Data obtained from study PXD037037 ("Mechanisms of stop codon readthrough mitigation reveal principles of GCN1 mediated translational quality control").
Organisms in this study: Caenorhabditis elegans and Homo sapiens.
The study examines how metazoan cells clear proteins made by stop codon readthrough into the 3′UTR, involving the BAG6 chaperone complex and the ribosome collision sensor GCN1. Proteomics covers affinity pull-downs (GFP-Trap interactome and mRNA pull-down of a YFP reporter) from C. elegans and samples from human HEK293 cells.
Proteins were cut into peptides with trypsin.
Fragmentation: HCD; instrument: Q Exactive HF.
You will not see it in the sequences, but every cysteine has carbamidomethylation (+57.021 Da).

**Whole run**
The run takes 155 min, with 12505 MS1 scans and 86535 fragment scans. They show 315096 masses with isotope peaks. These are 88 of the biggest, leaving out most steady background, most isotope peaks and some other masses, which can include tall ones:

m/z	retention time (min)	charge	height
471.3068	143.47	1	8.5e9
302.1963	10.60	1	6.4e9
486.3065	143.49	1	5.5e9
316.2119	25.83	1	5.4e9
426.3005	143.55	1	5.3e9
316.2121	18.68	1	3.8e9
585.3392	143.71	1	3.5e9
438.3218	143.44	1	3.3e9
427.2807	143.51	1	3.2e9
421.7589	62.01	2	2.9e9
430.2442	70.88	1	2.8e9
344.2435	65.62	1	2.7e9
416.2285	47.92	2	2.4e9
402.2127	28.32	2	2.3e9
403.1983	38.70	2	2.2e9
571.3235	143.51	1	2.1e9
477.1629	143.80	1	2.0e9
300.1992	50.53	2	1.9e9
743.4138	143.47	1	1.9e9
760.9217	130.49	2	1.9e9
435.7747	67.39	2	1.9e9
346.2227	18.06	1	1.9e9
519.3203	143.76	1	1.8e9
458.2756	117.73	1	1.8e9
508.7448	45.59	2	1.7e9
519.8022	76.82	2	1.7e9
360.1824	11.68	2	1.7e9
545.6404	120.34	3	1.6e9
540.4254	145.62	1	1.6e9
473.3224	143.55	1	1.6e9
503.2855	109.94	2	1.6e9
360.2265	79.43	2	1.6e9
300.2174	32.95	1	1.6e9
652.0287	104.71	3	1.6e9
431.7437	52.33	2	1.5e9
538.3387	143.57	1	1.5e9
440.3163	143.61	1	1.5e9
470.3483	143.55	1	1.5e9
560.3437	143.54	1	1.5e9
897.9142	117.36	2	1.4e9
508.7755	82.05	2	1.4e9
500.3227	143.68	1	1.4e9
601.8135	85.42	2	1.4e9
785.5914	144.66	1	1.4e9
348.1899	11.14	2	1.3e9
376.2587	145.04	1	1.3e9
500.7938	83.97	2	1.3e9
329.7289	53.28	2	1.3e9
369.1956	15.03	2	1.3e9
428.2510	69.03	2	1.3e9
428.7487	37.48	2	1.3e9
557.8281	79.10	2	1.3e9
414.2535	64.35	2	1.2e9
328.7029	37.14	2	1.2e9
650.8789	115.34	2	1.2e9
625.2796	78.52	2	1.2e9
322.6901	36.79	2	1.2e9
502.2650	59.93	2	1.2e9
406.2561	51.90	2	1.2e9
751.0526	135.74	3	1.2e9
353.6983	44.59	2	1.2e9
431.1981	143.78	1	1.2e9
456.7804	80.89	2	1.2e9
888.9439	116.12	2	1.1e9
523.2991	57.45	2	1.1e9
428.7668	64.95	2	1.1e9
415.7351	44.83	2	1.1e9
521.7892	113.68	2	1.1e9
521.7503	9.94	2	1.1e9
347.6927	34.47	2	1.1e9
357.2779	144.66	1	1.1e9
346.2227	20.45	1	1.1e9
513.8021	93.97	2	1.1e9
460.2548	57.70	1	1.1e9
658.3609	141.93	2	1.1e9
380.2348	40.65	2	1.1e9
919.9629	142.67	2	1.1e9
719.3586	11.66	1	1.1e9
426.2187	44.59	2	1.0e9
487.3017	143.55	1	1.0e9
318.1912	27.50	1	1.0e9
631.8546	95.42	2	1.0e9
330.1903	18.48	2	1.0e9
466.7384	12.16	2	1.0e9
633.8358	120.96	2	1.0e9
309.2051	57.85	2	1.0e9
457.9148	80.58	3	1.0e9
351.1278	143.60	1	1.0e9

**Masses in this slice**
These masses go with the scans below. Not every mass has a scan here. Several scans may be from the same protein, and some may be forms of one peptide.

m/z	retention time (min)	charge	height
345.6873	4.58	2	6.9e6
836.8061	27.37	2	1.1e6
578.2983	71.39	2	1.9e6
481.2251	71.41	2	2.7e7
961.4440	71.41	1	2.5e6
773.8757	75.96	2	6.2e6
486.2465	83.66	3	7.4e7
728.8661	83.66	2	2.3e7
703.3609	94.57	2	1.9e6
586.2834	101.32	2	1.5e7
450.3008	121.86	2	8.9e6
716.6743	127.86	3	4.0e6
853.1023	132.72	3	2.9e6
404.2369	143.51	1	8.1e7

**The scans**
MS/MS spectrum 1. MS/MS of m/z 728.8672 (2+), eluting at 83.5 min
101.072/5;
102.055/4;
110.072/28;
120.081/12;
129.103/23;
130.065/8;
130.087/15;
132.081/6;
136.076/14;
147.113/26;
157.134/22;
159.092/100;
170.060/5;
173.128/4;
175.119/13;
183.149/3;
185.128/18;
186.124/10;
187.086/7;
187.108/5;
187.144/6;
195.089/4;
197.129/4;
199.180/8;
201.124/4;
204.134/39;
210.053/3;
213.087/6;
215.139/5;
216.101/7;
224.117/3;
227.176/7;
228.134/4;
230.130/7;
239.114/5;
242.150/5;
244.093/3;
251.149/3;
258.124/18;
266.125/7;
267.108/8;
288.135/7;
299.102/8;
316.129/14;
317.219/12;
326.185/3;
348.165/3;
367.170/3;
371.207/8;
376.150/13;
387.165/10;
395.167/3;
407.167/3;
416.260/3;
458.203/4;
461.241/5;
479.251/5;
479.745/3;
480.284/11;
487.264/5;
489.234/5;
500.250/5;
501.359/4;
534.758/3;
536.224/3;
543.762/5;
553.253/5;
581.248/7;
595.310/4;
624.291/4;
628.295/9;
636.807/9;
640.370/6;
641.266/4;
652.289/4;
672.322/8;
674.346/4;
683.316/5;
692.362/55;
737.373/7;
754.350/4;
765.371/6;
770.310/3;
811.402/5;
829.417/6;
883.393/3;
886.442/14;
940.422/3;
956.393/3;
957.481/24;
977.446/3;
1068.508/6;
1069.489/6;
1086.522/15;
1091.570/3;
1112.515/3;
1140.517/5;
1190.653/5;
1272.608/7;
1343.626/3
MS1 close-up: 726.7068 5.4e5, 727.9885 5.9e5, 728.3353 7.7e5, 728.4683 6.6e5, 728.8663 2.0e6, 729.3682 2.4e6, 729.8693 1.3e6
Peptide call: IAWEAGHPDYLGK
Conf.: 0.99
Source protein: glycogenin glucosyltransferase (gyg-2, O45819)
Peak annotations: y1 at 147.113, y2 at 204.134, y3 at 317.219, y4 at 480.284, y5 at 595.310, y6 at 692.362, y7 at 829.417, y8 at 886.442, y9 at 957.481, y9++ at 479.251, y10 at 1086.522, y10++ at 543.762, y11 at 1272.608, y11++ at 636.807, y12 at 1343.626, y12++ at 672.322, b2 at 185.128, b3 at 371.207, b4 at 500.250, b7 at 765.371, b9 at 977.446, b9++ at 489.234, b10 at 1140.517, y1-H2O at 129.103, y1-NH3 at 130.087, y2-H2O at 186.124, y2-NH3 at 187.108, y6-H2O at 674.346, y7-H2O at 811.402, y10-H2O at 1068.508, y10-NH3 at 1069.489, y10-H2O++ at 534.758, y11-NH3++ at 628.295, a2 at 157.134, a7 at 737.373, a10 at 1112.515, int GH at 195.089, int PD at 213.087, int AW-CO at 230.130, int AW at 258.124, int AGH at 266.125, int WE-CO at 288.135, int WE at 316.129, int PDY at 376.150, int AWE at 387.165, int EAGH at 395.167, int GHPD at 407.167, int AWEA at 458.203, imm. E at 102.055, imm. H at 110.072, imm. Y at 136.076, imm. W at 159.092

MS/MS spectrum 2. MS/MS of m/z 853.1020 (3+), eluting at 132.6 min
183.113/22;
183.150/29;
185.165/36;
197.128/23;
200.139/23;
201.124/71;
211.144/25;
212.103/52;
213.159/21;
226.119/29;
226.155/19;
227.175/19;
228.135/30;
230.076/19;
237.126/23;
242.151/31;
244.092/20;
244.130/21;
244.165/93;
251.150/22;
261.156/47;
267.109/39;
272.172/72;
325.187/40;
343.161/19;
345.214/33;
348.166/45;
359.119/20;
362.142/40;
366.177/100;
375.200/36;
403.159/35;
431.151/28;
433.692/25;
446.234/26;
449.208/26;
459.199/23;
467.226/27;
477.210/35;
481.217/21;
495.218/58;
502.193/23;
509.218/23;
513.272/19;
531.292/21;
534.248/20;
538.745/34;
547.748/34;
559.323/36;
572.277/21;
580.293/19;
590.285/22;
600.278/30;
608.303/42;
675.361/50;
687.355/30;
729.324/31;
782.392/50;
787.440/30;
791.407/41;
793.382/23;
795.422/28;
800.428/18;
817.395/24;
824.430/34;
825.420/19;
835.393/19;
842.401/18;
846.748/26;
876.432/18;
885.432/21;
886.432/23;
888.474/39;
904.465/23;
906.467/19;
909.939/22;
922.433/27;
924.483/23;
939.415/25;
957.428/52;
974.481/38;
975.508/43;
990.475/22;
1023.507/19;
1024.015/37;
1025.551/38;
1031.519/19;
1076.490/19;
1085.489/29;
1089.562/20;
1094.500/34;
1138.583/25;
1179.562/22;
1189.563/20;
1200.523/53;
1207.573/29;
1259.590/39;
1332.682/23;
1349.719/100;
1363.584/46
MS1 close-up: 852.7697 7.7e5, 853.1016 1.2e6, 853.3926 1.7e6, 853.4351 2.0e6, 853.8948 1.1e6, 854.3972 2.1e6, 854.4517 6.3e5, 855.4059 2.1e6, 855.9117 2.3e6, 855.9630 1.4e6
Peptide call: EVHELSFDHLPNLHTLDLANNK with an M+1 precursor
Conf.: 0.99
Source protein: Leucine-rich repeat-containing protein let-4 (sym-1, G5EFP4)
Peak annotations: y2 at 261.156, y3 at 375.200, y4 at 446.234, y5 at 559.323, y7 at 787.440, y8 at 888.474, y9 at 1025.551, y9++ at 513.272, y12 at 1349.719, y12++ at 675.361, y14++ at 800.428, b3 at 366.177, b4 at 495.218, b5 at 608.303, b6++ at 348.166, b7 at 842.401, b8 at 957.428, b9 at 1094.500, b9++ at 547.748, b10 at 1207.573, b15++ at 885.432, y2-NH3 at 244.130, y12-NH3 at 1332.682, b4-H2O at 477.210, b5-H2O at 590.285, b8-H2O at 939.415, b9-H2O at 1076.490, b9-H2O++ at 538.745, b10-H2O at 1189.563, b15-H2O++ at 876.432, b17-H2O++ at 990.475, a2 at 201.124, a4 at 467.226, int LPN at 325.187

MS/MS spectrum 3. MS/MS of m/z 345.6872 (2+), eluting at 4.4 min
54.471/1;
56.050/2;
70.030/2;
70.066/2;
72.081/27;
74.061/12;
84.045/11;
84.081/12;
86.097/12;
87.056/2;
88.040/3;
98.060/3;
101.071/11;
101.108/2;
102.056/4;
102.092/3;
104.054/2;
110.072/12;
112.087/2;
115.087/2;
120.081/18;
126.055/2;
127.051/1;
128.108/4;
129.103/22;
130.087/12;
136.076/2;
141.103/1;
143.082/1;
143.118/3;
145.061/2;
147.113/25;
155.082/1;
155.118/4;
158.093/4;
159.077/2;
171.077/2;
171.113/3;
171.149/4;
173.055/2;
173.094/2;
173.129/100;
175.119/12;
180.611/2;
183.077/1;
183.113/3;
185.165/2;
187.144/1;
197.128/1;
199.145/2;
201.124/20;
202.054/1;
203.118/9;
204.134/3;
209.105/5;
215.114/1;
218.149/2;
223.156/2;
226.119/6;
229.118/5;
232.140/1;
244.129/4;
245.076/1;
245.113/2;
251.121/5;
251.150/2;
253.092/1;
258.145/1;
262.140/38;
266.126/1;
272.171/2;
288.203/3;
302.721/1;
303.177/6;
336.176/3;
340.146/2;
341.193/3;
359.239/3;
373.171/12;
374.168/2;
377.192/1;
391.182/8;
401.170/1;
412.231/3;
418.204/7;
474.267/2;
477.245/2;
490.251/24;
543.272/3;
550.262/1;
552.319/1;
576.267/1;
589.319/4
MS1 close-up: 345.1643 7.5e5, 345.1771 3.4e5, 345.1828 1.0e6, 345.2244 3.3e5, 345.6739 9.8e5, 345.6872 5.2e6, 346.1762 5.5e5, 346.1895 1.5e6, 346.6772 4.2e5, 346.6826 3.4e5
Peptide call: no peptide assigned

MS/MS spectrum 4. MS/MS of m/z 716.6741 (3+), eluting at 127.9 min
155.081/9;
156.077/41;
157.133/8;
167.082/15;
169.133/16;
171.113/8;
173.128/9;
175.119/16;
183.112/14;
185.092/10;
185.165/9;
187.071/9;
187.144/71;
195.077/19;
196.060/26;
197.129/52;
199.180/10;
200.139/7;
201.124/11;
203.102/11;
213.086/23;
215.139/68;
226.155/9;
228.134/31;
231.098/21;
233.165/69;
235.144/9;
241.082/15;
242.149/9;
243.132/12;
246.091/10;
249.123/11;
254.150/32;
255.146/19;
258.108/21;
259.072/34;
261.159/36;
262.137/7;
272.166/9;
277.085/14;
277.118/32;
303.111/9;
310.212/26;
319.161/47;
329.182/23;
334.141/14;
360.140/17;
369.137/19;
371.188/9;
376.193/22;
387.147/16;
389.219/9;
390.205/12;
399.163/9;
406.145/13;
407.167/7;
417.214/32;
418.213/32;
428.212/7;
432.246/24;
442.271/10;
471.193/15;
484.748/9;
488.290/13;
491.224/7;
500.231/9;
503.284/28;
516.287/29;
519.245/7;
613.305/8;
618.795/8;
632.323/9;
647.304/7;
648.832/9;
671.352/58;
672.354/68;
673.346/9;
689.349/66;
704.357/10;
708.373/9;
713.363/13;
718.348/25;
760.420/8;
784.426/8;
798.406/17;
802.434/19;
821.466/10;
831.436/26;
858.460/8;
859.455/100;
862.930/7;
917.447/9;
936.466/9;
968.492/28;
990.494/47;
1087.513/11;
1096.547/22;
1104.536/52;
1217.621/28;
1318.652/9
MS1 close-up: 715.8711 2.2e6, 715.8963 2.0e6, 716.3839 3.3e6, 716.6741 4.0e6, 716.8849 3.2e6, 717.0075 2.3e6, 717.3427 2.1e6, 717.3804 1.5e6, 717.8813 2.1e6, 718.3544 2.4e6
Peptide call: EM[Oxidation]FEGLESIQHLNLDSNR
Conf.: 0.90
Source protein: Leucine-rich repeat-containing protein let-4 (sym-1, G5EFP4)
Peak annotations: y1 at 175.119, y3 at 376.193, y4 at 491.224, y6 at 718.348, y7 at 831.436, y8 at 968.492, y8++ at 484.748, y9 at 1096.547, y11++ at 648.832, y12++ at 713.363, y14++ at 798.406, y15++ at 862.930, y16++ at 936.466, b2 at 277.085, y12-H2O++ at 704.357, b2-CH4SO at 213.086, b2-H2O at 259.072, b3-H2O at 406.145

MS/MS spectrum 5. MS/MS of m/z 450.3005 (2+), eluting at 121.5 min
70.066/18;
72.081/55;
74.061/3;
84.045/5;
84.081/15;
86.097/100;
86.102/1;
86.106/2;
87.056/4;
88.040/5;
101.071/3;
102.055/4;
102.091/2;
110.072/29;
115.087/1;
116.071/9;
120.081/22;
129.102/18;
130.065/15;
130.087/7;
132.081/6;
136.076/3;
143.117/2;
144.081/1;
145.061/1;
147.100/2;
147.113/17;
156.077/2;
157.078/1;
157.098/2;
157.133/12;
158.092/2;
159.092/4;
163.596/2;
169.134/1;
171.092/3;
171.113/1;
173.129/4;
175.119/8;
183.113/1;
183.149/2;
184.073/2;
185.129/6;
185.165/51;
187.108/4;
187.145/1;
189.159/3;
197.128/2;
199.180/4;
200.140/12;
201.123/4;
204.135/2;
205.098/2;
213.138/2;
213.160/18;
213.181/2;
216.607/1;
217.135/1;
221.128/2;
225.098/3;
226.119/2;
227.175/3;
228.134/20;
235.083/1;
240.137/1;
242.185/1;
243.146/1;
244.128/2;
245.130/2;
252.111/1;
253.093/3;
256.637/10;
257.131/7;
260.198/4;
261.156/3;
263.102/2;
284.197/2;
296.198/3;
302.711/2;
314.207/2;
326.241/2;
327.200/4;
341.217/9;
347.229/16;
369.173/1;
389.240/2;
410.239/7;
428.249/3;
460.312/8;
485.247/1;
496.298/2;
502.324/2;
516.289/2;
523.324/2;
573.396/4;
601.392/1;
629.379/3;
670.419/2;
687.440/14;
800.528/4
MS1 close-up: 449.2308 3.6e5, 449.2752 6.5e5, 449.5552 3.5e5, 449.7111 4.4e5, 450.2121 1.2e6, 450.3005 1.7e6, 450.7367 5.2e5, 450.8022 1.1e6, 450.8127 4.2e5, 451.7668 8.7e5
Peptide call: VLNILSLK
Conf.: 0.99
Source protein: Leucine-rich repeat-containing protein let-4 (sym-1, G5EFP4)
Peak annotations: y1 at 147.113, y2 at 260.198, y3 at 347.229, y4 at 460.312, y5 at 573.396, y6 at 687.440, y7 at 800.528, b2 at 213.160, b3 at 327.200, y1-H2O at 129.102, y1-NH3 at 130.087, y2-H2O at 242.185, y6-NH3 at 670.419, a2 at 185.165, int LS-CO at 173.129, int LS-H2O at 183.113, int IL-CO at 199.180, int LN-CO at 200.140, int LS at 201.123, int IL at 227.175, int LN at 228.134, int ILS-H2O at 296.198, int ILS at 314.207, int LNI at 341.217, int NILS at 428.249, imm. V at 72.081, imm. K-NH3 at 84.081, imm. L/I at 86.097, imm. N at 87.056

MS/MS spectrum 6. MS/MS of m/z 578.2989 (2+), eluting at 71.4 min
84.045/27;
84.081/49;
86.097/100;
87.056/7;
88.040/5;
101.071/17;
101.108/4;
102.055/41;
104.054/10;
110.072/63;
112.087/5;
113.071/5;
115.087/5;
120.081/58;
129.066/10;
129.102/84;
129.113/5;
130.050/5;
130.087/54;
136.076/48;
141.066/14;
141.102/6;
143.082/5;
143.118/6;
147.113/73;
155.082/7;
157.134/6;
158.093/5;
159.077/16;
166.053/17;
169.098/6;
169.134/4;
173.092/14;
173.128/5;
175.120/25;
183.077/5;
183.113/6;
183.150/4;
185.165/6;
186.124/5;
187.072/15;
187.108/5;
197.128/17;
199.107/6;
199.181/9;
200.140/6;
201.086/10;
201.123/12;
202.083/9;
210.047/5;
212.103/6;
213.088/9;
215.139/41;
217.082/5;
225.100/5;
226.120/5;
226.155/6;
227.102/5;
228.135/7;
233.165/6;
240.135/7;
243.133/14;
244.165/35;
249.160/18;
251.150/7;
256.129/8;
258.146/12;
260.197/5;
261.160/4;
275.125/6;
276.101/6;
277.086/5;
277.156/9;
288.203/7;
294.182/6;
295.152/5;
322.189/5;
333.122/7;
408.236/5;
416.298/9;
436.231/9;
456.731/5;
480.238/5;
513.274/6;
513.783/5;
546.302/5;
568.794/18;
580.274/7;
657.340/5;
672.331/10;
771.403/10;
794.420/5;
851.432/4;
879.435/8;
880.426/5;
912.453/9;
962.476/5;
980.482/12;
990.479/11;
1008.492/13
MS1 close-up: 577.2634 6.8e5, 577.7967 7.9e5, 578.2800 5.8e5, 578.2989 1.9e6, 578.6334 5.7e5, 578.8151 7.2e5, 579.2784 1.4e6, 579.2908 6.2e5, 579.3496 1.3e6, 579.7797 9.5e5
Peptide call: ELFREFGEK with an M+1 precursor
Conf.: 0.99
Source protein: Innexin-8 (inx-8, Q23593)
Peak annotations: y1 at 147.113, y4 at 480.238, y7 at 912.453, y7++ at 456.731, y8++ at 513.274, b2 at 243.133, b4 at 546.302, b7 at 879.435, y1-H2O at 129.102, y1-NH3 at 130.087, y2-H2O at 258.146, b5-H2O at 657.340, a1 at 102.055, a2 at 215.139, prec-H2O++ at 568.794, imm. E-H2O at 84.045, imm. K-NH3 at 84.081, imm. L/I at 86.097, imm. K at 101.108, imm. R-NH3 at 112.087, imm. F at 120.081, imm. R at 129.113

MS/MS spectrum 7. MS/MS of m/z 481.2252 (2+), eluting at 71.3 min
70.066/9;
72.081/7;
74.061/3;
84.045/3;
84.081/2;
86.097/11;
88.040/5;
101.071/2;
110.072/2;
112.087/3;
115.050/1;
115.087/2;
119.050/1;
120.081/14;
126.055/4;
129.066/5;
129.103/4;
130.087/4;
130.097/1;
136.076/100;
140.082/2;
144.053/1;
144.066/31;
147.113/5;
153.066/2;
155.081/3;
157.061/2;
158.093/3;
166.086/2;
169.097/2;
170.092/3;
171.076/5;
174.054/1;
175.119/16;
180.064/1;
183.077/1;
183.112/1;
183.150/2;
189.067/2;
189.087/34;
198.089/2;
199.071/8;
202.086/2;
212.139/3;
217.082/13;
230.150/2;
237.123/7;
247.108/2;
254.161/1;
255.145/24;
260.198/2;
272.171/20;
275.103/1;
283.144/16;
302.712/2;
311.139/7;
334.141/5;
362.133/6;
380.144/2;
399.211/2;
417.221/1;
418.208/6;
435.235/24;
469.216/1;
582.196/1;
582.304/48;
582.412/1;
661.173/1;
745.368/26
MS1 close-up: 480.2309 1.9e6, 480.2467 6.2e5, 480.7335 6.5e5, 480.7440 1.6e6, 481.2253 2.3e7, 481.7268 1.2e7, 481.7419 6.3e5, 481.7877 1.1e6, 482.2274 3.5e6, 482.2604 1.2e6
Peptide call: DTYFYPR
Conf.: 0.98
Source protein: Innexin-8 (inx-8, Q23593)
Peak annotations: y1 at 175.119, y2 at 272.171, y3 at 435.235, y4 at 582.304, y5 at 745.368, b2 at 217.082, b3 at 380.144, y1-NH3 at 158.093, y2-H2O at 254.161, y2-NH3 at 255.145, y3-NH3 at 418.208, y4-NH3++ at 283.144, b2-H2O at 199.071, b3-H2O at 362.133, a1 at 88.040, a2 at 189.087, int YF at 311.139, imm. P at 70.066, imm. T at 74.061, imm. R-NH3 at 112.087, imm. F at 120.081, imm. Y at 136.076

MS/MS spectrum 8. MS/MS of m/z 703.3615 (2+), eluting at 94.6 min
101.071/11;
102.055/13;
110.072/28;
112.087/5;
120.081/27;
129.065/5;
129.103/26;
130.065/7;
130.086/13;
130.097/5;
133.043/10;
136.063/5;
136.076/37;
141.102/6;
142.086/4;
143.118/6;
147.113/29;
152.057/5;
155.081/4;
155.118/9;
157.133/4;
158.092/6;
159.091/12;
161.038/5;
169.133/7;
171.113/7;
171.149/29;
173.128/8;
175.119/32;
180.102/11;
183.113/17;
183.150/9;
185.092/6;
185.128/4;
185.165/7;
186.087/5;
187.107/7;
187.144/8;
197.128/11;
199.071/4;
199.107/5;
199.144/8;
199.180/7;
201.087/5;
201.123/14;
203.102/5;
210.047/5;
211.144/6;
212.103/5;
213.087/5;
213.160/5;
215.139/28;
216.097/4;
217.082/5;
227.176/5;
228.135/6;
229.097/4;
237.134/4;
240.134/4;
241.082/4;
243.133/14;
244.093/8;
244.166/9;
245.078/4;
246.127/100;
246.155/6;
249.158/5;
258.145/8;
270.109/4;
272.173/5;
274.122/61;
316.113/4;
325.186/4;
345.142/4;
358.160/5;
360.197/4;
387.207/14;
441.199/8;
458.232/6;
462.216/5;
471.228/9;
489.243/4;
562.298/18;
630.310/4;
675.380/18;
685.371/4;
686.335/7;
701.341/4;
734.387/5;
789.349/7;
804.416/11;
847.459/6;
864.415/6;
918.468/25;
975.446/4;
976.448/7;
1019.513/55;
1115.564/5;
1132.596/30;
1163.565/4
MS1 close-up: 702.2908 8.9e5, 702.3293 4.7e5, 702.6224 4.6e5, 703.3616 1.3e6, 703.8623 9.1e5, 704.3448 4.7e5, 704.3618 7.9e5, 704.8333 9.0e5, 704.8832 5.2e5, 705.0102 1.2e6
Peptide call: CLITNEISNSVR
Conf.: 0.99
Source protein: glycogenin glucosyltransferase (gyg-2, O45819)
Peak annotations: y1 at 175.119, y5 at 562.298, y6 at 675.380, y7 at 804.416, y8 at 918.468, y9 at 1019.513, y10 at 1132.596, b2 at 274.122, b3 at 387.207, y1-NH3 at 158.092, y4-NH3 at 458.232, y10-NH3 at 1115.564, a1 at 133.043, a2 at 246.127, int TNE at 345.142, imm. E at 102.055, imm. R-NH3 at 112.087

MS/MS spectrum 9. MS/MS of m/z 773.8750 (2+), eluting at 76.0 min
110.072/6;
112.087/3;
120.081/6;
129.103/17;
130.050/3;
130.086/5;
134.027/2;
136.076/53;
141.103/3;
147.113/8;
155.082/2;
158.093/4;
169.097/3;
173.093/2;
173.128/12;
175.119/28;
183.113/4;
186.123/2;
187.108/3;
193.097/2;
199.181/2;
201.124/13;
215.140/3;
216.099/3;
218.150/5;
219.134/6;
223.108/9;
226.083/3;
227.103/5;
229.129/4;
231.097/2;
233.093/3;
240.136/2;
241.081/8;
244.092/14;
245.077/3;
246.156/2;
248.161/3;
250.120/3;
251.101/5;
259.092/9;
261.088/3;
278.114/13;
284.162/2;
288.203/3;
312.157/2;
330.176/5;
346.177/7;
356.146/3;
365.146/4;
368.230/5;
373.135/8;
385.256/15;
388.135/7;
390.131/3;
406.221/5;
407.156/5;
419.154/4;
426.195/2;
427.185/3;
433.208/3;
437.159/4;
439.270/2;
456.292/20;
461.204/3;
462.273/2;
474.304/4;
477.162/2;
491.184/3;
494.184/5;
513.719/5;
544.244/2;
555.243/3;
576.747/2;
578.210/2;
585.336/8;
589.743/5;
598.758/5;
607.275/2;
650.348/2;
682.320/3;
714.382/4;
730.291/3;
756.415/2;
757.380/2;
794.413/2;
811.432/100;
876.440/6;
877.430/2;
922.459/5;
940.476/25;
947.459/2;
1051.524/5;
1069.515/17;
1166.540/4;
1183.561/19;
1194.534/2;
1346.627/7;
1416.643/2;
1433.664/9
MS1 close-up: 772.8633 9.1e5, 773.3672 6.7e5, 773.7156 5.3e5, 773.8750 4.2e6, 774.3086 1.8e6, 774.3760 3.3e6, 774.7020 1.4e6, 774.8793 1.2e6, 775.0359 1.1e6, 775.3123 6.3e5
Peptide call: ISYNEEPEEAPLR
Conf.: 0.99
Source protein: Pinin/SDK/MemA protein domain-containing protein (pnn-1, Q95ZQ5)
Peak annotations: y1 at 175.119, y2 at 288.203, y3 at 385.256, y4 at 456.292, y5 at 585.336, y6 at 714.382, y7 at 811.432, y7++ at 406.221, y8 at 940.476, y9 at 1069.515, y10 at 1183.561, y11 at 1346.627, y12 at 1433.664, b2 at 201.124, b5 at 607.275, y1-NH3 at 158.093, y3-NH3 at 368.230, y4-NH3 at 439.270, y7-NH3 at 794.413, y8-H2O at 922.459, y10-NH3 at 1166.540, y12-NH3 at 1416.643, b2-H2O at 183.113, b3-H2O at 346.177, b4-NH3 at 461.204, a2 at 173.128, int AP-CO at 141.103, int AP at 169.097, int NE-CO at 216.099, int SY-CO at 223.108, int NE-H2O at 226.083, int EP at 227.103, int EE-CO at 231.097, int SY-H2O at 233.093, int EE-H2O at 241.081, int NE at 244.092, int YN-CO at 250.120, int SY at 251.101, int EE at 259.092, int YN at 278.114, int EEP at 356.146, int SYN at 365.146, int NEE at 373.135, int YNE at 407.156, int PEEA at 427.185, imm. R-NH3 at 112.087, imm. Y at 136.076

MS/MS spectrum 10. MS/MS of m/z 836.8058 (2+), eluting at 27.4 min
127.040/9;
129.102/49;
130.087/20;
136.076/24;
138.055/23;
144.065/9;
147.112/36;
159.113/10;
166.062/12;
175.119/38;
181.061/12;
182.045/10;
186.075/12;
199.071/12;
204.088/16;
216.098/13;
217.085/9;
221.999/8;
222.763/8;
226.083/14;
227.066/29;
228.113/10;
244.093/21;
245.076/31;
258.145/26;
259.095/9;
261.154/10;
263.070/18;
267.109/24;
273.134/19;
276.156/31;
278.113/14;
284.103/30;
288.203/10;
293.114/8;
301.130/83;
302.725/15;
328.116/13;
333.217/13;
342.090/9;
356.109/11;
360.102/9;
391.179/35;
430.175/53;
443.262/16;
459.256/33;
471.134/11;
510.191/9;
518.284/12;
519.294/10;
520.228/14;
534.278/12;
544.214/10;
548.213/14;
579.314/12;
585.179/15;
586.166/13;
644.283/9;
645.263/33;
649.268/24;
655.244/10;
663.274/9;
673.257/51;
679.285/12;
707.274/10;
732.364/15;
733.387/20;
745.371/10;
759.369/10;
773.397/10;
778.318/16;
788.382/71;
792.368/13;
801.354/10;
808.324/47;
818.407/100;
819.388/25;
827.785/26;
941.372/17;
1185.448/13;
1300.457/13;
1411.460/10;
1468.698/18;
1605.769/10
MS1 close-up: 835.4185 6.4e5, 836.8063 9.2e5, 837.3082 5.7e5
Peptide call: QDEDDEYEEEDEK
Conf.: 0.99
Source protein: Pinin/SDK/MemA protein domain-containing protein (pnn-1, Q95ZQ5)
Peak annotations: y1 at 147.112, y2 at 276.156, y3 at 391.179, y4 at 520.228, y5 at 649.268, y6 at 778.318, y7 at 941.372, y9 at 1185.448, y10 at 1300.457, b2 at 244.093, y1-H2O at 129.102, y1-NH3 at 130.087, y2-H2O at 258.145, b2-H2O at 226.083, b2-NH3 at 227.066, b3-NH3 at 356.109, b4-NH3 at 471.134, b5-H2O at 585.179, b5-NH3 at 586.166, a2 at 216.098, prec-H2O++ at 827.785, int DED at 360.102, imm. Y at 136.076

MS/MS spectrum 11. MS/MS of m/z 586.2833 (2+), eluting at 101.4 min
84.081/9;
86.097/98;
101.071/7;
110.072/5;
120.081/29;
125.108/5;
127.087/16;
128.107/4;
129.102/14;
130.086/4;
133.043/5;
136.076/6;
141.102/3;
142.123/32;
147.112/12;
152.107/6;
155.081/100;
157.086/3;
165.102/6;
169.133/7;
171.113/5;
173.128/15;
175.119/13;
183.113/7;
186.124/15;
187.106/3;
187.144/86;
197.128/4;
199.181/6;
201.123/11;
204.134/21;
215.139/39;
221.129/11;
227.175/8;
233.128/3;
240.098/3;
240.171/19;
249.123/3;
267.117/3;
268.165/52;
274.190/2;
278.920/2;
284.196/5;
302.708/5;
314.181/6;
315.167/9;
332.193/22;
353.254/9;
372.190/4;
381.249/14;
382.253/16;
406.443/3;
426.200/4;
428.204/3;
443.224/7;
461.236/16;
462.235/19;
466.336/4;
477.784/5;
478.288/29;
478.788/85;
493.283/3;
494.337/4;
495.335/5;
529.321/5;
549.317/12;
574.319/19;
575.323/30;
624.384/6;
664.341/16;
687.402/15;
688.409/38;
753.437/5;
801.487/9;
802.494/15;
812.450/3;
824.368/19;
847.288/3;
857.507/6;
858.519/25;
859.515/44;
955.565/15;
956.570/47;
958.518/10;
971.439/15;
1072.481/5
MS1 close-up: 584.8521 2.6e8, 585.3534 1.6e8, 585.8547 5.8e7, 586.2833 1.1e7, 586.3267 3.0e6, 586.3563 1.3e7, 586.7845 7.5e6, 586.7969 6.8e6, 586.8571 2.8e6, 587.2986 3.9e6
Peptide call: VTFCDFQVR
Conf.: 0.90
Source protein: Innexin-8 (inx-8, Q23593) (or a close relative)
Peak annotations: y1 at 175.119, y2 at 274.190, y4 at 549.317, y5 at 664.341, y6 at 824.368, y7 at 971.439, y8 at 1072.481, b2 at 201.123, b2-H2O at 183.113, a2 at 173.128, imm. Q at 101.071, imm. F at 120.081, imm. C(cam) at 133.043
Probable co-eluting peptide: ITPGILLEQGK (2+), giving y1 at 147.112, y2 at 204.134, b2 at 215.139, y3 at 332.193, y4 at 461.236, y5 at 574.319, y6 at 687.402, y8 at 857.507

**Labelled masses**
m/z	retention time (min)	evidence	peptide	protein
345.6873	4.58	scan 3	unlabelled	-
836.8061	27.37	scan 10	QDEDDEYEEEDEK	pnn-1
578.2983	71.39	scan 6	ELFREFGEK with an M+1 precursor	inx-8
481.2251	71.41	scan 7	DTYFYPR	inx-8
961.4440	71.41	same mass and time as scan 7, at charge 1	DTYFYPR	inx-8
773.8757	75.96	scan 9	ISYNEEPEEAPLR	pnn-1
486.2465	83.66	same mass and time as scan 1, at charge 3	IAWEAGHPDYLGK	gyg-2
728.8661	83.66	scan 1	IAWEAGHPDYLGK	gyg-2
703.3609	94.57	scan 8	CLITNEISNSVR	gyg-2
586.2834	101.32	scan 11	VTFCDFQVR	inx-8 (or a close relative)
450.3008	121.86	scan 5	VLNILSLK	sym-1
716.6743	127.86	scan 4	EM[Oxidation]FEGLESIQHLNLDSNR	sym-1
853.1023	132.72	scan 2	EVHELSFDHLPNLHTLDLANNK with an M+1 precursor	sym-1
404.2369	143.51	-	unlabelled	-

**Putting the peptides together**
- Scans 1 and 8: 2 peptides of glycogenin glucosyltransferase (gyg-2, O45819). These scans cover residues 36-47 and 265-277 of its 300 residues.
- Scans 2, 4 and 5: 3 peptides of Leucine-rich repeat-containing protein let-4 (sym-1, G5EFP4). These scans cover residues 133-140, 295-312 and 362-383 of its 680 residues.
- Scans 6, 7 and 11: 3 peptides of Innexin-8 (inx-8, Q23593). These scans cover residues 76-82, 238-246 and 319-327 of its 382 residues. 1 of the peptides could also come from a close relative.
- Scans 9 and 10: 2 peptides of Pinin/SDK/MemA protein domain-containing protein (pnn-1, Q95ZQ5). These scans cover residues 39-51 and 312-324 of its 359 residues.